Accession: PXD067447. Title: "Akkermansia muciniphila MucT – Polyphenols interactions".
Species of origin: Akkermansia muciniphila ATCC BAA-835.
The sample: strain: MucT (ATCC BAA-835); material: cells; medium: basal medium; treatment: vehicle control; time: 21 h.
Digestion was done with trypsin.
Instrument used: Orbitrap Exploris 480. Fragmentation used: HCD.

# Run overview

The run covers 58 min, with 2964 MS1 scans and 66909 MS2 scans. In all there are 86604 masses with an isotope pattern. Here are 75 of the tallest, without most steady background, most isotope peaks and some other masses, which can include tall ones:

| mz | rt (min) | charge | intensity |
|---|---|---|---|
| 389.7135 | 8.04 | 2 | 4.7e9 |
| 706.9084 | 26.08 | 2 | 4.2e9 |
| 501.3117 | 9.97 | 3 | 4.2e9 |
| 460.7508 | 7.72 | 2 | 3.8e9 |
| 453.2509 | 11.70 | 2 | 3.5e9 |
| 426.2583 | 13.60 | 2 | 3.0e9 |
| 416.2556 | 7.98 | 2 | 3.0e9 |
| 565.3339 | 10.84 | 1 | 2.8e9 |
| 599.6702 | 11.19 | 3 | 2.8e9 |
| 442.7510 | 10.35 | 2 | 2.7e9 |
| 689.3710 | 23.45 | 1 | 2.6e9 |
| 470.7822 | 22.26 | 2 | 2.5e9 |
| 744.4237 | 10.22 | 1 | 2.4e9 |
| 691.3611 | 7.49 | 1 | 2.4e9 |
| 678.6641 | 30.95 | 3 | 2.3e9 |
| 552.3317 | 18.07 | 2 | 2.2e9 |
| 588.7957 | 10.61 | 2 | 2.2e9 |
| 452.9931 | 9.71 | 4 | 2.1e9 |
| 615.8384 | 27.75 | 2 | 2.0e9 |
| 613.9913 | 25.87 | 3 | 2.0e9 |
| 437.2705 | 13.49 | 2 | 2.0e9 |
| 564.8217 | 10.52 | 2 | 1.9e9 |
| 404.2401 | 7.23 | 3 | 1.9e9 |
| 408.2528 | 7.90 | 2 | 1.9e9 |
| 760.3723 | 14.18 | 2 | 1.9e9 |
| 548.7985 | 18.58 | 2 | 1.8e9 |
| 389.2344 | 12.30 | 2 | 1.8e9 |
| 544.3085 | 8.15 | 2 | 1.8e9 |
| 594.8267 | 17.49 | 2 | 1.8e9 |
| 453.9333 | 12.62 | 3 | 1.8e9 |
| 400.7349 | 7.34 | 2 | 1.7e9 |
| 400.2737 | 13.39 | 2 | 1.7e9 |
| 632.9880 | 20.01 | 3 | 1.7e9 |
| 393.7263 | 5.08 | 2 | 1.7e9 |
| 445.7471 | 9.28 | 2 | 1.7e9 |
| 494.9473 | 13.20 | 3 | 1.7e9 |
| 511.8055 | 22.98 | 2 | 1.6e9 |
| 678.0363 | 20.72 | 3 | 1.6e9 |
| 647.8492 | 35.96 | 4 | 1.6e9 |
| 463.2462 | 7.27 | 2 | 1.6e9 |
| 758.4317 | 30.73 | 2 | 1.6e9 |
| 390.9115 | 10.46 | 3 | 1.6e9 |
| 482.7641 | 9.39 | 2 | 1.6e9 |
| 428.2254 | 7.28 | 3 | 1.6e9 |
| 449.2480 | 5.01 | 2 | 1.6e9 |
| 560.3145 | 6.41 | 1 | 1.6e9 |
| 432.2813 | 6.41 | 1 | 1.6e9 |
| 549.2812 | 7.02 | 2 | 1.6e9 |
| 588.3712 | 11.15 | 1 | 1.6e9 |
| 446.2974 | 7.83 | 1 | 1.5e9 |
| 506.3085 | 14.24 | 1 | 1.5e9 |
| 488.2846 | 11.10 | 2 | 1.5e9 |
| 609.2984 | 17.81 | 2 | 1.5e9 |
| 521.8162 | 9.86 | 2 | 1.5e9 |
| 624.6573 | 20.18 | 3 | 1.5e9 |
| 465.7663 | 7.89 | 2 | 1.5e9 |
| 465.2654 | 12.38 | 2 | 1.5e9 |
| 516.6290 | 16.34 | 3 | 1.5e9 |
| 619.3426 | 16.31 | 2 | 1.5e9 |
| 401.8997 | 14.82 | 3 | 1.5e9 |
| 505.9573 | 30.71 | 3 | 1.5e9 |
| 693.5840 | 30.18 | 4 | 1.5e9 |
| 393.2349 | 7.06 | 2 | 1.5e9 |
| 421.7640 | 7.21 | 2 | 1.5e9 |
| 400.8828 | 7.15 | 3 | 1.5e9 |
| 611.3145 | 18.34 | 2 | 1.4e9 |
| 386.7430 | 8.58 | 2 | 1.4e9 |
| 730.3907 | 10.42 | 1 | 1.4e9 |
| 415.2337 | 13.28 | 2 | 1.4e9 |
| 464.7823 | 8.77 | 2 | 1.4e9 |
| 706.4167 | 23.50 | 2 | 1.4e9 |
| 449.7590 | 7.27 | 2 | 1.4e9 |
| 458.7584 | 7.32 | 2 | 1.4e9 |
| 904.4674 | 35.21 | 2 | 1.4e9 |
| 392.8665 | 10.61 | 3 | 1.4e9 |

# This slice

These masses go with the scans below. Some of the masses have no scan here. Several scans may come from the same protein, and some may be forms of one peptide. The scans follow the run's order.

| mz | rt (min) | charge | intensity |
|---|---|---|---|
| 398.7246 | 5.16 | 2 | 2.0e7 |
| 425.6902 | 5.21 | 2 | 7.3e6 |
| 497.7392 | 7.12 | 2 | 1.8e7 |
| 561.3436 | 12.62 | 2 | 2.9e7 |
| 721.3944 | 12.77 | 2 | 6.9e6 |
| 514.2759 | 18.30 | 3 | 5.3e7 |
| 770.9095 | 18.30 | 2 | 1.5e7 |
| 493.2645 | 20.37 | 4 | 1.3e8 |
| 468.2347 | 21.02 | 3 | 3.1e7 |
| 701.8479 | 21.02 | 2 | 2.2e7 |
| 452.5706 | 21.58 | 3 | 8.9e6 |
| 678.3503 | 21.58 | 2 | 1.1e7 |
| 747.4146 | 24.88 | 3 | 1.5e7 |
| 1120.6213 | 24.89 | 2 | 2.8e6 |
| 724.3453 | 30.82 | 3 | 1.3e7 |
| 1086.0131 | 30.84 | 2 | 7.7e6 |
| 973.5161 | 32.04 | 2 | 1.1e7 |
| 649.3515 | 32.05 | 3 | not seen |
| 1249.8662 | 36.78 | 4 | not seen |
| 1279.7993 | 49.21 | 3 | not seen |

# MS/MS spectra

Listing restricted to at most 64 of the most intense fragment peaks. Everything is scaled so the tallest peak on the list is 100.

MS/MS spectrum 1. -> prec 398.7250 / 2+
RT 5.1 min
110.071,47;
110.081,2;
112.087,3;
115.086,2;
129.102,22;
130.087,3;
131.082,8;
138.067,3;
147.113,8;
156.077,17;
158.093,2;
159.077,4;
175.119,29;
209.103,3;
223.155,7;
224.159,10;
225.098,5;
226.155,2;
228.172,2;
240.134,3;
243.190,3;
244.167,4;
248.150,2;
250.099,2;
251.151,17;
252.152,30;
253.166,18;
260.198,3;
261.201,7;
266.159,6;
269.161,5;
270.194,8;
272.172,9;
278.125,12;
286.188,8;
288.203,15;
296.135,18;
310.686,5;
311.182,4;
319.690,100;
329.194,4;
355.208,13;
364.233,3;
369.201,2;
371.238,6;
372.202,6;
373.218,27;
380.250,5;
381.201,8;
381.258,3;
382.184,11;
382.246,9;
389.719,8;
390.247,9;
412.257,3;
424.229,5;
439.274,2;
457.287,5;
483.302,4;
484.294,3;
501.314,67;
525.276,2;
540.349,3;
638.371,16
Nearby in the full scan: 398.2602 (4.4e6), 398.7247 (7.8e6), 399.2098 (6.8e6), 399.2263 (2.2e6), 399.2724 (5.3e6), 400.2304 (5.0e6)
Top hit: SAHKTPR - 99%
Source protein: ErfK/YbiS/YcfS/YnhG family protein (Amuc_0515, B2UNY3)
Fragment assignments: 319.690 -> y5 2+, 501.314 -> y4, 110.071 -> immonium H, 175.119 -> y1, 373.218 -> y3, 296.135 -> b3, 638.371 -> y5, 355.208 -> y6 2+, 278.125 -> b3-H2O, 272.172 -> y2, 131.082 -> a2, 389.719 -> precursor-H2O 2+, 266.159 -> internal HK, 310.686 -> y5-H2O 2+, 424.229 -> b4, 483.302 -> y4-H2O, 311.182 -> y5-NH3 2+, 159.077 -> b2, 209.103 -> internal AH, 112.087 -> immonium R-NH3, 484.294 -> y4-NH3, 525.276 -> b5, 158.093 -> y1-NH3

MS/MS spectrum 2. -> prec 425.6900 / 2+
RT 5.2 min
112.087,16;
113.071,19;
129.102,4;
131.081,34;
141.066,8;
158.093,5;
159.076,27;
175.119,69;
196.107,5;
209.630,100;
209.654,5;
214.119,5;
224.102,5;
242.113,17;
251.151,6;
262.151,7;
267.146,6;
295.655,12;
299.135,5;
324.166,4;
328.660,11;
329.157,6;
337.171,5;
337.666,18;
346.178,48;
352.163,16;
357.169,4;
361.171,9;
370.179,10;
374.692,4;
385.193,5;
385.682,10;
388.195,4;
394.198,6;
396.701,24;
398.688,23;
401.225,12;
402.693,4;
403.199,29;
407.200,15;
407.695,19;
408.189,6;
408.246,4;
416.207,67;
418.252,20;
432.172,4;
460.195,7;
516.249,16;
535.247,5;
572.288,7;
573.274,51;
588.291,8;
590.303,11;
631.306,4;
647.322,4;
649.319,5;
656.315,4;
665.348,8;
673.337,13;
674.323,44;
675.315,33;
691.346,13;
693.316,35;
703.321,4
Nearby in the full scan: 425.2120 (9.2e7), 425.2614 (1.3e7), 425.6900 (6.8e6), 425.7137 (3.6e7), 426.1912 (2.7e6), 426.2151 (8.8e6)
Top hit: no reliable match

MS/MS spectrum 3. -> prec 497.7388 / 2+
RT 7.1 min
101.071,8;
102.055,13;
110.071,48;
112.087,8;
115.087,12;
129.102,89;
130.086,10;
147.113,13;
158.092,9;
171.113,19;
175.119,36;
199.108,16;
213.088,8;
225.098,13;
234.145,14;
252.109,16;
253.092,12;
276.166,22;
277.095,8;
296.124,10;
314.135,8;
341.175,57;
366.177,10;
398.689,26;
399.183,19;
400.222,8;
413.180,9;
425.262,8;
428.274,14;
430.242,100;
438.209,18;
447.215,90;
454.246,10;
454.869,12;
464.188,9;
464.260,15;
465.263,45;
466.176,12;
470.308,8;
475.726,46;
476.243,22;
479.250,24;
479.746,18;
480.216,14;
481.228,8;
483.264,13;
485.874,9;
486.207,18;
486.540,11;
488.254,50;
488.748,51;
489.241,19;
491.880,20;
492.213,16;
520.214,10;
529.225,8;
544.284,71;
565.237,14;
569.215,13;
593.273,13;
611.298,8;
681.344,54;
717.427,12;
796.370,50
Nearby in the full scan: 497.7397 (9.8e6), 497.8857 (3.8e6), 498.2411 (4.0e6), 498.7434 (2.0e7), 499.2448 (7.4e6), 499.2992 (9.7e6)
Top hit: TPDHNPTGR - 99%
Source protein: Peptidoglycan-binding LysM (Amuc_0657, B2UPV9)
Fragment assignments: 430.242 -> y4, 447.215 -> y8 2+, 544.284 -> y5, 341.175 -> y6 2+, 681.344 -> y6, 796.370 -> y7, 110.071 -> immonium H, 175.119 -> y1, 398.689 -> y7 2+, 171.113 -> a2, 438.209 -> y8-H2O 2+, 199.108 -> b2, 252.109 -> internal HN, 565.237 -> b5, 225.098 -> internal DH-CO, 253.092 -> internal DH, 296.124 -> b3-H2O, 158.092 -> y1-NH3, 464.188 -> internal PDHN, 112.087 -> immonium R-NH3, 213.088 -> internal PD, 314.135 -> b3

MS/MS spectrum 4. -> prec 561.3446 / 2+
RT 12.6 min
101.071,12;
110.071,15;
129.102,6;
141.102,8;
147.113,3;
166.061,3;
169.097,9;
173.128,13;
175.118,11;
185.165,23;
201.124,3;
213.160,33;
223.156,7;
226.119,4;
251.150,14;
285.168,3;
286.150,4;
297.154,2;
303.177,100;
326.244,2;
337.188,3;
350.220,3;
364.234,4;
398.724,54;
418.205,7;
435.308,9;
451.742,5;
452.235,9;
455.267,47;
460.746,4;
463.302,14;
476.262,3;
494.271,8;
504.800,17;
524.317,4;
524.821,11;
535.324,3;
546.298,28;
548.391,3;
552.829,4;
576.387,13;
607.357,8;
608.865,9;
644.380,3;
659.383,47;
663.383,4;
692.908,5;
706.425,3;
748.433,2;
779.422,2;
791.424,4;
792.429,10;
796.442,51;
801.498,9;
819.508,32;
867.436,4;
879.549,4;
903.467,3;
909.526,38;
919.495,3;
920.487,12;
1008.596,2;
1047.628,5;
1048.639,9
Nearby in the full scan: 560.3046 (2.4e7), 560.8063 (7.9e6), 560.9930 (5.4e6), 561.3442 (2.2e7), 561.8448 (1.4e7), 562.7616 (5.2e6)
Top hit: IVIHLKDQR - 99%
Source protein: ErfK/YbiS/YcfS/YnhG family protein (Amuc_0515, B2UNY3)
Fragment assignments: 303.177 -> y2, 398.724 -> y6 2+, 796.442 -> y6, 659.383 -> y5, 455.267 -> y7 2+, 909.526 -> y7, 213.160 -> b2, 819.508 -> b7, 546.298 -> y4, 185.165 -> a2, 504.800 -> y8 2+, 110.071 -> immonium H, 463.302 -> b4, 251.150 -> internal IH, 576.387 -> b5, 101.071 -> immonium Q, 175.118 -> y1, 801.498 -> b7-H2O, 435.308 -> a4, 494.271 -> internal HLKD, 223.156 -> internal IH-CO, 418.205 -> y3, 364.234 -> internal IHL, 552.829 -> precursor-NH3 2+, 286.150 -> y2-NH3, 548.391 -> a5, 350.220 -> internal VIH, 285.168 -> y2-H2O, 1008.596 -> y8, 779.422 -> y6-NH3, 326.244 -> b3

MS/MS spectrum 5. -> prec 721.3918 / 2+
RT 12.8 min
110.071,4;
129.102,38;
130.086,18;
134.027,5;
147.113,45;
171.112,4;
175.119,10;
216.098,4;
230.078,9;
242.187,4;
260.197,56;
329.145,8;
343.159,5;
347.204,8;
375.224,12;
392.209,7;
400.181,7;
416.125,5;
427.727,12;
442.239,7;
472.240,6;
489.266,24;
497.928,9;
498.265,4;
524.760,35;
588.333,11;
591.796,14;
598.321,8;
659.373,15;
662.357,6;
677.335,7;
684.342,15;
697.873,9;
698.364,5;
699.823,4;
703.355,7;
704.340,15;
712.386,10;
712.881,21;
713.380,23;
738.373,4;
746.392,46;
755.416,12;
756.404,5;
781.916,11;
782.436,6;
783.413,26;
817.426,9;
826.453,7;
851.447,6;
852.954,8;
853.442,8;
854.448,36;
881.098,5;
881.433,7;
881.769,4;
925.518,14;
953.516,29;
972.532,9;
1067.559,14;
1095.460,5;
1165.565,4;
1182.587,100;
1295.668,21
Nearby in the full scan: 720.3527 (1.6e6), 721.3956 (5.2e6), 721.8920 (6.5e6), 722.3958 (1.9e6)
Top hit: VARDNQVAVNDLK - 99%
Source protein: Peptidoglycan-binding LysM (Amuc_0657, B2UPV9)
Fragment assignments: 1182.587 -> b11, 260.197 -> y2, 147.113 -> y1, 129.102 -> y1-H2O, 854.448 -> b8, 953.516 -> b9, 783.413 -> b7, 489.266 -> y4, 713.380 -> precursor-NH3 2+ isotope, 1295.668 -> b12, 712.881 -> precursor-NH3 2+, 130.086 -> y1-NH3, 659.373 -> y6, 684.342 -> b6, 925.518 -> a9, 591.796 -> b11 2+, 1067.559 -> b10, 427.727 -> b8 2+, 755.416 -> a7, 375.224 -> y3, 588.333 -> y5, 712.386 -> precursor-H2O 2+, 230.078 -> internal DN, 329.145 -> internal VND, 442.239 -> b4, 400.181 -> internal AVND, 826.453 -> a8, 392.209 -> b7 2+, 472.240 -> y4-NH3, 343.159 -> internal NDL, 242.187 -> y2-H2O, 1165.565 -> b11-NH3, 171.112 -> b2

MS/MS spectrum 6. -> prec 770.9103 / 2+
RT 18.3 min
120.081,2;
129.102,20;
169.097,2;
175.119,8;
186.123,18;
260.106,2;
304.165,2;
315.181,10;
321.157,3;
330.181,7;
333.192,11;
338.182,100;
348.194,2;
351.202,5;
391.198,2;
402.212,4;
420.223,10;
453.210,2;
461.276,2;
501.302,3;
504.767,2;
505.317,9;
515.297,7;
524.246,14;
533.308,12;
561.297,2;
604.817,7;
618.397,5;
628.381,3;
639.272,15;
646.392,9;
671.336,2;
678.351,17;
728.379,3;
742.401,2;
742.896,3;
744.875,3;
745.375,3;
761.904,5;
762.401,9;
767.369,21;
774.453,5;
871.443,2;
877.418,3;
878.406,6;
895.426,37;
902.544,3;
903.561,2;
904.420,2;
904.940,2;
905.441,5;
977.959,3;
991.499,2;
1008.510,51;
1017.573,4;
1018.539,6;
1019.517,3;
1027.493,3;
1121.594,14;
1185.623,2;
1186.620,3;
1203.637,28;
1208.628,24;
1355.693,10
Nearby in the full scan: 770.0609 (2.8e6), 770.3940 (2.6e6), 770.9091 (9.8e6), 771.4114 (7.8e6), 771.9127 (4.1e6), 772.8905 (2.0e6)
Top hit: GKFSIIQKDADYR - 99%
Source protein: ErfK/YbiS/YcfS/YnhG family protein (Amuc_0515, B2UNY3)
Fragment assignments: 338.182 -> y2, 1008.510 -> y8, 895.426 -> y7, 1203.637 -> b11, 1208.628 -> y10, 767.369 -> y6, 186.123 -> b2, 678.351 -> y11 2+, 639.272 -> y5, 1121.594 -> y9, 524.246 -> y4, 533.308 -> b5, 333.192 -> b3, 315.181 -> b3-H2O, 1355.693 -> y11, 420.223 -> b4, 762.401 -> precursor-NH3 2+, 505.317 -> a5, 646.392 -> b6, 175.119 -> y1, 330.181 -> internal FSI-H2O, 604.817 -> y10 2+, 515.297 -> b5-H2O, 878.406 -> y7-NH3, 761.904 -> precursor-H2O 2+, 618.397 -> a6, 774.453 -> b7, 402.212 -> b4-H2O, 1017.573 -> b9, 877.418 -> y7-H2O, 902.544 -> b8, 1186.620 -> b11-NH3, 628.381 -> b6-H2O, 321.157 -> y2-NH3, 453.210 -> y3, 348.194 -> internal FSI, 461.276 -> internal FSII, 561.297 -> y9 2+, 169.097 -> b2-NH3, 1185.623 -> b11-H2O, 742.401 -> y12 2+, 120.081 -> immonium F

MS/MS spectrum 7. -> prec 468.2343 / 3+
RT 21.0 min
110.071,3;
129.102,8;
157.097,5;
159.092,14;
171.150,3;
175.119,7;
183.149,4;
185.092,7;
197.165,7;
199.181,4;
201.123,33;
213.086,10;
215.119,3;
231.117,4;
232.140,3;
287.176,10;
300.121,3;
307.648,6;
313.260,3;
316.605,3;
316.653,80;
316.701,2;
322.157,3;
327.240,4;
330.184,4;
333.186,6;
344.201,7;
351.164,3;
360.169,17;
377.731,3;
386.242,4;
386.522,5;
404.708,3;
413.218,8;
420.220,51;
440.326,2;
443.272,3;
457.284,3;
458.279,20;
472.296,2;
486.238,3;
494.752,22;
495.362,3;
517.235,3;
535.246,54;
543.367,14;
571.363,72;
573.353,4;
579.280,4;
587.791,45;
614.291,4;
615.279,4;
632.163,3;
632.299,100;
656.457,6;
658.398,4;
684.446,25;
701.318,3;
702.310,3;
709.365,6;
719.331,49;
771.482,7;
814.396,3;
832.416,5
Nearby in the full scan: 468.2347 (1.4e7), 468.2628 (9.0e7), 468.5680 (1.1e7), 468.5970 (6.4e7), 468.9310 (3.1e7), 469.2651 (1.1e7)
Top hit: DIWYHDERIR - 99%
Source protein: ErfK/YbiS/YcfS/YnhG family protein (Amuc_0515, B2UNY3)
Fragment assignments: 587.791 -> y8 2+, 201.123 -> a2, 494.752 -> y7 2+, 159.092 -> immonium W, 287.176 -> y4 2+, 413.218 -> y6 2+, 175.119 -> y1, 573.353 -> y4, 579.280 -> y8-NH3 2+, 110.071 -> immonium H, 404.708 -> y6-NH3 2+, 486.238 -> y7-NH3 2+
Probably co-isolated: KVVMIISPDSTGR/3 at m/z 468.26, with 232.140 -> y2, 327.240 -> b3, 333.186 -> y3, 420.220 -> y4, 458.279 -> b4, 535.246 -> y5, 571.363 -> b5, 632.299 -> y6, 684.446 -> b6, 719.331 -> y7, 771.482 -> b7, 832.416 -> y8

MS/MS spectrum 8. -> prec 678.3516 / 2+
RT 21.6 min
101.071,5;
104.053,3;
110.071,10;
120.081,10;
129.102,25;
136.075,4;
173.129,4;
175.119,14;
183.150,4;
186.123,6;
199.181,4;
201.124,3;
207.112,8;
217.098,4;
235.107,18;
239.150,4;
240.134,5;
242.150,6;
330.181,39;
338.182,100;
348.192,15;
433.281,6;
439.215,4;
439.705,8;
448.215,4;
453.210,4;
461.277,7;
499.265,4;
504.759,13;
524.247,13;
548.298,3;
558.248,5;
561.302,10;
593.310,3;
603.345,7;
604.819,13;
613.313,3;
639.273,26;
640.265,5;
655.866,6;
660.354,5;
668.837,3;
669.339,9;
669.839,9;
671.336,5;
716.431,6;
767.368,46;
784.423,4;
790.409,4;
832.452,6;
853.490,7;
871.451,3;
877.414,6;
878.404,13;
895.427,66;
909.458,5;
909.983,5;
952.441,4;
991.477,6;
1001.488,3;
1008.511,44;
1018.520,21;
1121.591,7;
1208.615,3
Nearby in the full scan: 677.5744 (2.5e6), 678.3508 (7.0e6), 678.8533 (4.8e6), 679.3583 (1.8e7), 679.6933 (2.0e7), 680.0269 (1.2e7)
Against scan 6, this peptide measures about 185.12 Da lighter. Recurring here: scan 6's y5, y6, y7, y8, y9, y9 2+, y10 and y10 2+. Moved by the same mass: scan 6's b4 to 235.107 (b2 here), b5 to 348.192 (b3 here), b6 to 461.277 (b4 here), b9 to 832.452 (b7 here), b11 to 1018.520 (b9 here).
Top hit: FSIIQKDADYR - 99%
Source protein: ErfK/YbiS/YcfS/YnhG family protein (Amuc_0515, B2UNY3)
Fragment assignments: 338.182 -> y2, 895.427 -> y7, 767.368 -> y6, 1008.511 -> y8, 330.181 -> b3-H2O, 639.273 -> y5, 1018.520 -> b9, 235.107 -> b2, 348.192 -> b3, 175.119 -> y1, 524.247 -> y4, 604.819 -> y10 2+, 878.404 -> y7-NH3, 504.759 -> y8 2+, 561.302 -> y9 2+, 120.081 -> immonium F, 669.839 -> precursor-NH3 2+, 669.339 -> precursor-H2O 2+, 207.112 -> a2, 439.705 -> y7-NH3 2+, 1121.591 -> y9, 461.277 -> b4, 877.414 -> y7-H2O, 242.150 -> internal IQ, 433.281 -> a4, 832.452 -> b7, 991.477 -> y8-NH3, 101.071 -> immonium Q, 136.075 -> immonium Y, 448.215 -> y7 2+, 173.129 -> internal SI-CO, 217.098 -> b2-H2O, 439.215 -> y7-H2O 2+, 453.210 -> y3, 1208.615 -> y10, 1001.488 -> b9-NH3, 201.124 -> internal SI

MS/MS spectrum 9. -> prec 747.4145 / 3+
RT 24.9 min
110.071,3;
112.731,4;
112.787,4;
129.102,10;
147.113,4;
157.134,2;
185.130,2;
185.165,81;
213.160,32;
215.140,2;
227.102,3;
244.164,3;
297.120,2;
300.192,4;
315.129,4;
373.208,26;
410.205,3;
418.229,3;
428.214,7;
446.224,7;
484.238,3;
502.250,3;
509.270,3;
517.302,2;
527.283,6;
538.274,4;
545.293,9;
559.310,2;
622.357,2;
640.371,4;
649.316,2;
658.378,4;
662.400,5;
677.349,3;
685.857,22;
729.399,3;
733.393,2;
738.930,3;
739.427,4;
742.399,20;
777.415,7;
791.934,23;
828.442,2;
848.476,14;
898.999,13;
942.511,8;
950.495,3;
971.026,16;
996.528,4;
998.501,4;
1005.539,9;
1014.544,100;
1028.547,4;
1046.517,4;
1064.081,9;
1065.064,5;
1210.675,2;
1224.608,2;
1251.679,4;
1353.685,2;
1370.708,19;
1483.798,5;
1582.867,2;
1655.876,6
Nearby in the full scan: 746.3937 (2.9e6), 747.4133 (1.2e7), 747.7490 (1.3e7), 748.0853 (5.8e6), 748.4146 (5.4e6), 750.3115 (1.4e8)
Top hit: LVSGSTLVIPARPGDKFEPEK - 99%
Source protein: Peptidoglycan-binding LysM (Amuc_0657, B2UPV9)
Fragment assignments: 1014.544 -> y19 2+, 185.165 -> a2, 213.160 -> b2, 373.208 -> y3, 791.934 -> y14 2+, 685.857 -> y12 2+, 742.399 -> y13 2+, 1370.708 -> y12, 971.026 -> y18 2+, 848.476 -> y15 2+, 898.999 -> y16 2+, 129.102 -> y1-H2O, 545.293 -> b6, 1064.081 -> y20 2+, 1005.539 -> y19-H2O 2+, 942.511 -> y17 2+, 777.415 -> y6, 527.283 -> b6-H2O, 1483.798 -> y13, 658.378 -> b7, 147.113 -> y1, 640.371 -> b7-H2O, 300.192 -> b3, 1046.517 -> y9, 677.349 -> y12-NH3 2+, 502.250 -> y4, 227.102 -> internal EP, 484.238 -> y4-H2O, 649.316 -> y5, 517.302 -> a6, 733.393 -> y13-H2O 2+, 215.140 -> internal TL, 1582.867 -> y14, 1353.685 -> y12-NH3

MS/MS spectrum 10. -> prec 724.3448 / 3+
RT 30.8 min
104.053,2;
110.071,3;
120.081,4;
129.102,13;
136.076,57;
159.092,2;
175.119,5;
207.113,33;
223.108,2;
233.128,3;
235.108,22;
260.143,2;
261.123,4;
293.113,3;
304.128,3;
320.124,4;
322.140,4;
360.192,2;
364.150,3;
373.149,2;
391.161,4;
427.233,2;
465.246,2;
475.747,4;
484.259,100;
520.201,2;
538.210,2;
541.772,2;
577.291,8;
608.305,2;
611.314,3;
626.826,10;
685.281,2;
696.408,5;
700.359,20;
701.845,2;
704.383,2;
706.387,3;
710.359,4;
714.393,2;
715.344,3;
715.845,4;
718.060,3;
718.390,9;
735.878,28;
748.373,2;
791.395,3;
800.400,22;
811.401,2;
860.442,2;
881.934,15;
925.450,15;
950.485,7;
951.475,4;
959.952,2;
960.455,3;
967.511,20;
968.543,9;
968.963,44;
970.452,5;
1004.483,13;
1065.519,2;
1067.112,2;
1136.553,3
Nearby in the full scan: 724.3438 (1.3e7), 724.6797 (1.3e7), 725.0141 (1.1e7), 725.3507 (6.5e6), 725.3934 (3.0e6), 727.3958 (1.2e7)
Top hit: YASSYEAFVADPQYRFTR - 99%
Source protein: ErfK/YbiS/YcfS/YnhG family protein (Amuc_0515, B2UNY3)
Fragment assignments: 484.259 -> y7 2+, 136.076 -> immonium Y, 968.963 -> y16 2+, 207.113 -> a2, 735.878 -> y12 2+, 800.400 -> y13 2+, 235.108 -> b2, 967.511 -> y7, 700.359 -> y11 2+, 925.450 -> y15 2+, 881.934 -> y14 2+, 1004.483 -> y17 2+, 626.826 -> y10 2+, 577.291 -> y9 2+, 950.485 -> y7-NH3, 175.119 -> y1, 322.140 -> b3, 120.081 -> immonium F, 391.161 -> b4-H2O, 475.747 -> y7-NH3 2+, 960.455 -> y16-NH3 2+, 1136.553 -> y9-NH3, 364.150 -> internal YEA, 791.395 -> y13-H2O 2+, 293.113 -> internal YE, 304.128 -> b3-H2O, 1065.519 -> y8-NH3, 541.772 -> y8 2+, 959.952 -> y16-H2O 2+

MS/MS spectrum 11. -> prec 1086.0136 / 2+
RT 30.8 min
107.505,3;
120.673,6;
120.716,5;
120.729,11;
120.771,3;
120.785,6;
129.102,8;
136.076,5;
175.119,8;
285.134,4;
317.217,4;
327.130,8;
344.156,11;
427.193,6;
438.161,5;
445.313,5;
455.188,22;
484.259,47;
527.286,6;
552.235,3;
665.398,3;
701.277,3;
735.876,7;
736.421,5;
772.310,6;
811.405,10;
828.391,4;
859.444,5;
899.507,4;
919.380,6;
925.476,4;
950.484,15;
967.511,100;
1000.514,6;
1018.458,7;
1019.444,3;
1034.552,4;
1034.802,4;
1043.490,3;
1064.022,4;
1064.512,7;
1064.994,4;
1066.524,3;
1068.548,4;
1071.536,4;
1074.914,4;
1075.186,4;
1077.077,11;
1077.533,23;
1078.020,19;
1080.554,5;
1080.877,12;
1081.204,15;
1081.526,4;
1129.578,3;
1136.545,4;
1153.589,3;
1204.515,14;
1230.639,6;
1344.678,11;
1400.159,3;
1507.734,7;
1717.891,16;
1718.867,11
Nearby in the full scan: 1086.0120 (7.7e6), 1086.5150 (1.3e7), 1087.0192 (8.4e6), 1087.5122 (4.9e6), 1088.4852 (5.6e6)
Same neutral mass as scan 10, at another charge and at about the same time. Shared peaks include scan 10's y1, y7 and y12 2+.
Top hit: YASSYEAFVADPQYRFTR - 90%
Source protein: ErfK/YbiS/YcfS/YnhG family protein (Amuc_0515, B2UNY3)
Fragment assignments: 967.511 -> y7, 950.484 -> y7-NH3, 1204.515 -> b11, 175.119 -> y1, 735.876 -> y12 2+, 1064.512 -> y8-H2O, 1018.458 -> b9, 919.380 -> b8, 772.310 -> b7, 136.076 -> immonium Y, 1136.545 -> y9-NH3, 701.277 -> b6, 1153.589 -> y9

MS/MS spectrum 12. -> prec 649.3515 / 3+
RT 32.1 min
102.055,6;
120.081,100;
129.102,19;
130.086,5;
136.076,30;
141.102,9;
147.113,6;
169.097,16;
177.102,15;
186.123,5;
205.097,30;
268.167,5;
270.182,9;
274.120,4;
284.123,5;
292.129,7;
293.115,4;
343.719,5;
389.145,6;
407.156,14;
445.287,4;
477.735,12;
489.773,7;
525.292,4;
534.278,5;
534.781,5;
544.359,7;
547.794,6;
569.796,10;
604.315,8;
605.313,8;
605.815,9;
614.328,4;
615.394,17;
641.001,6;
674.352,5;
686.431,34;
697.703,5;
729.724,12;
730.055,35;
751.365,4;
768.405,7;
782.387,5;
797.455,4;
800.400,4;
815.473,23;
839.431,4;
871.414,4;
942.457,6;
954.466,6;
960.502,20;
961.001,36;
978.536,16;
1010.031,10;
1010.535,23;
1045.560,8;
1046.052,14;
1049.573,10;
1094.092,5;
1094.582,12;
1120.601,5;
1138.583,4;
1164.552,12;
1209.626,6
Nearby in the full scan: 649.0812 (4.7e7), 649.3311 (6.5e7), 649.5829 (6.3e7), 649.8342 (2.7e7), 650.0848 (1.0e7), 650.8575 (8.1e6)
Top hit: GVLLVDGKPAMNFPVCTGK - 90%
Source protein: ErfK/YbiS/YcfS/YnhG family protein (Amuc_0515, B2UNY3)
Fragment assignments: 120.081 -> immonium F, 129.102 -> a2, 1164.552 -> y11, 270.182 -> b3, 604.315 -> y6, 147.113 -> y1, 186.123 -> y2-H2O, 782.387 -> y15 2+, 130.086 -> y1-NH3

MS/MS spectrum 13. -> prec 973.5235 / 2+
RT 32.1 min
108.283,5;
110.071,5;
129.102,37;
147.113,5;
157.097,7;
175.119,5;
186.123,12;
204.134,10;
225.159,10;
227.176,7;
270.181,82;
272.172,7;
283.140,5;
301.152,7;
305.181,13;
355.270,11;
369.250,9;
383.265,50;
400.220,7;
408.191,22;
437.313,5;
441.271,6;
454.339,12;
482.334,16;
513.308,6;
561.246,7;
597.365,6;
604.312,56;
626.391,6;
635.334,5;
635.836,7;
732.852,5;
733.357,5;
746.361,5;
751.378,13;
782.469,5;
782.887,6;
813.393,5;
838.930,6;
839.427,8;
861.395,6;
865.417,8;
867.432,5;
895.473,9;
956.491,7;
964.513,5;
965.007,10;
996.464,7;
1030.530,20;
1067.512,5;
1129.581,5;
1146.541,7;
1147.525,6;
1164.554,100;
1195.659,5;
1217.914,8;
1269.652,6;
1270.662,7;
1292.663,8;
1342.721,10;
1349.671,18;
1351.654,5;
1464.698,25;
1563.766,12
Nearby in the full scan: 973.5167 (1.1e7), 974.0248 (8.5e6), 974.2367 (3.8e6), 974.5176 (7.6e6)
The same neutral mass as scan 12, at another charge and at about the same time. Shared peaks include that scan's b3, y1, y6 and y11.
Top hit: GVLLVDGKPAMNFPVCTGK - 90%
Source protein: ErfK/YbiS/YcfS/YnhG family protein (Amuc_0515, B2UNY3)
Fragment assignments: 1164.554 -> y11, 270.181 -> b3, 604.312 -> y6, 383.265 -> b4, 129.102 -> a2, 1464.698 -> y14, 408.191 -> y4, 1349.671 -> y13, 482.334 -> b5, 305.181 -> y3, 751.378 -> y7, 1563.766 -> y15, 186.123 -> y2-H2O, 454.339 -> a5, 355.270 -> a4, 204.134 -> y2, 1342.721 -> b13, 965.007 -> precursor-NH3 2+, 895.473 -> y17 2+, 865.417 -> y8, 839.427 -> y16 2+ isotope, 157.097 -> b2, 301.152 -> internal DGK, 1146.541 -> y11-H2O, 227.176 -> internal LL, 996.464 -> y9, 400.220 -> internal VDGK, 561.246 -> internal PAMNF, 838.930 -> y16 2+, 1147.525 -> y11-NH3, 441.271 -> internal LLVD, 597.365 -> b6, 964.513 -> precursor-H2O 2+, 733.357 -> y14 2+ isotope, 732.852 -> y14 2+, 147.113 -> y1, 1195.659 -> b12

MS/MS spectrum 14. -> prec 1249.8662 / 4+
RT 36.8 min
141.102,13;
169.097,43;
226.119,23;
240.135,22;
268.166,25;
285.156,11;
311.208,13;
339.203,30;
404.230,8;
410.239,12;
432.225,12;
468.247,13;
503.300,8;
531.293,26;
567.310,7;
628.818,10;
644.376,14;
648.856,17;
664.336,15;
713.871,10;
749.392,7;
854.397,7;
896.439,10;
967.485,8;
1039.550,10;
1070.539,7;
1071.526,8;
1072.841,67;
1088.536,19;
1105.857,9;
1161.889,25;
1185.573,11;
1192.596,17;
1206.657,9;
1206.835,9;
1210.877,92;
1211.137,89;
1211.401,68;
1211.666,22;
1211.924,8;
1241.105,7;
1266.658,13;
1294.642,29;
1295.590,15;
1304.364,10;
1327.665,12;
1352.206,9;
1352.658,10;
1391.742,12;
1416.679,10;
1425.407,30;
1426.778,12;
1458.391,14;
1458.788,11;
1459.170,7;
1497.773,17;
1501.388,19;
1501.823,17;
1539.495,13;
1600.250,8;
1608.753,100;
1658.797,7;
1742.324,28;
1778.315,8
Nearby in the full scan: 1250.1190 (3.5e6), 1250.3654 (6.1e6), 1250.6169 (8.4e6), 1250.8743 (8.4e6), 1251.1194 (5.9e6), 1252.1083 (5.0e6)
Top hit: unidentified

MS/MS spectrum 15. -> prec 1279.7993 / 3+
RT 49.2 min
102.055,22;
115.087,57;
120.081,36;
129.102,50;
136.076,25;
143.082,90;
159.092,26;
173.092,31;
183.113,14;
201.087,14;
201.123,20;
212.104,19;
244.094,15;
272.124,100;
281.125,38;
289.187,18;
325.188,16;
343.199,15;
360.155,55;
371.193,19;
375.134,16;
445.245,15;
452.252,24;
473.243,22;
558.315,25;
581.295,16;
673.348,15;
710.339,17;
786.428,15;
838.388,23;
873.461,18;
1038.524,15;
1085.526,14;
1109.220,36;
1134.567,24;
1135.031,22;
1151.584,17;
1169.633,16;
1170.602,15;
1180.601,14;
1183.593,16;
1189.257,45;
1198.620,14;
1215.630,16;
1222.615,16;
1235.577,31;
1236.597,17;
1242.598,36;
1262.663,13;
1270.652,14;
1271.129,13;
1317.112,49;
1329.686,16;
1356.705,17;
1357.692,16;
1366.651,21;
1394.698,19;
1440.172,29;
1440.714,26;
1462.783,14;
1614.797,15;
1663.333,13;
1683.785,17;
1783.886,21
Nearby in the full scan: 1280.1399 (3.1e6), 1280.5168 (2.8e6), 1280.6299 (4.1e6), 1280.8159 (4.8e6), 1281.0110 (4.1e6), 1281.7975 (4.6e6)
Top hit: no confident match

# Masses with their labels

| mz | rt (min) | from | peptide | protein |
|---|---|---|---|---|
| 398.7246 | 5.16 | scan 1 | SAHKTPR | ErfK/YbiS/YcfS/YnhG family protein (B2UNY3) |
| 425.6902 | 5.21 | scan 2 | unknown | - |
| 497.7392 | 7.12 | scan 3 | TPDHNPTGR | Peptidoglycan-binding LysM (B2UPV9) |
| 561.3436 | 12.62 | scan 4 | IVIHLKDQR | ErfK/YbiS/YcfS/YnhG family protein (B2UNY3) |
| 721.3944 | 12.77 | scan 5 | VARDNQVAVNDLK | Peptidoglycan-binding LysM (B2UPV9) |
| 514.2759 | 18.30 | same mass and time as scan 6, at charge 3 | GKFSIIQKDADYR | ErfK/YbiS/YcfS/YnhG family protein (B2UNY3) |
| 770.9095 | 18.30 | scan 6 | GKFSIIQKDADYR | ErfK/YbiS/YcfS/YnhG family protein (B2UNY3) |
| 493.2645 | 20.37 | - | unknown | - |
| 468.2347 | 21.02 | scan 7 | DIWYHDERIR | ErfK/YbiS/YcfS/YnhG family protein (B2UNY3) |
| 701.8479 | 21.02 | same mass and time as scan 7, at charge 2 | DIWYHDERIR | ErfK/YbiS/YcfS/YnhG family protein (B2UNY3) |
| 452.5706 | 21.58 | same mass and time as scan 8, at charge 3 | FSIIQKDADYR | ErfK/YbiS/YcfS/YnhG family protein (B2UNY3) |
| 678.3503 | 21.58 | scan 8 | FSIIQKDADYR | ErfK/YbiS/YcfS/YnhG family protein (B2UNY3) |
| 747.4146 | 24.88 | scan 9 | LVSGSTLVIPARPGDKFEPEK | Peptidoglycan-binding LysM (B2UPV9) |
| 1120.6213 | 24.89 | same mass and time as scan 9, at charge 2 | LVSGSTLVIPARPGDKFEPEK | Peptidoglycan-binding LysM (B2UPV9) |
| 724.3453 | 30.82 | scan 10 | YASSYEAFVADPQYRFTR | ErfK/YbiS/YcfS/YnhG family protein (B2UNY3) |
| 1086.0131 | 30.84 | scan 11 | YASSYEAFVADPQYRFTR | ErfK/YbiS/YcfS/YnhG family protein (B2UNY3) |
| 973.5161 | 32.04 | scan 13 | GVLLVDGKPAMNFPVCTGK | ErfK/YbiS/YcfS/YnhG family protein (B2UNY3) |
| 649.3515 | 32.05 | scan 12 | GVLLVDGKPAMNFPVCTGK | ErfK/YbiS/YcfS/YnhG family protein (B2UNY3) |
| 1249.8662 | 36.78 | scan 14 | unknown | - |
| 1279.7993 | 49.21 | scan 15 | unknown | - |

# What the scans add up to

- Scans 1, 4, 6, 7, 8, 10, 11, 12 and 13: 7 peptides of ErfK/YbiS/YcfS/YnhG family protein (Amuc_0515, B2UNY3). These scans cover residues 39-66 and 75-122 of its 209 residues.
- Scans 3, 5 and 9: 3 peptides of Peptidoglycan-binding LysM (Amuc_0657, B2UPV9). These scans cover residues 6-14, 165-177 and 186-206 of its 266 residues.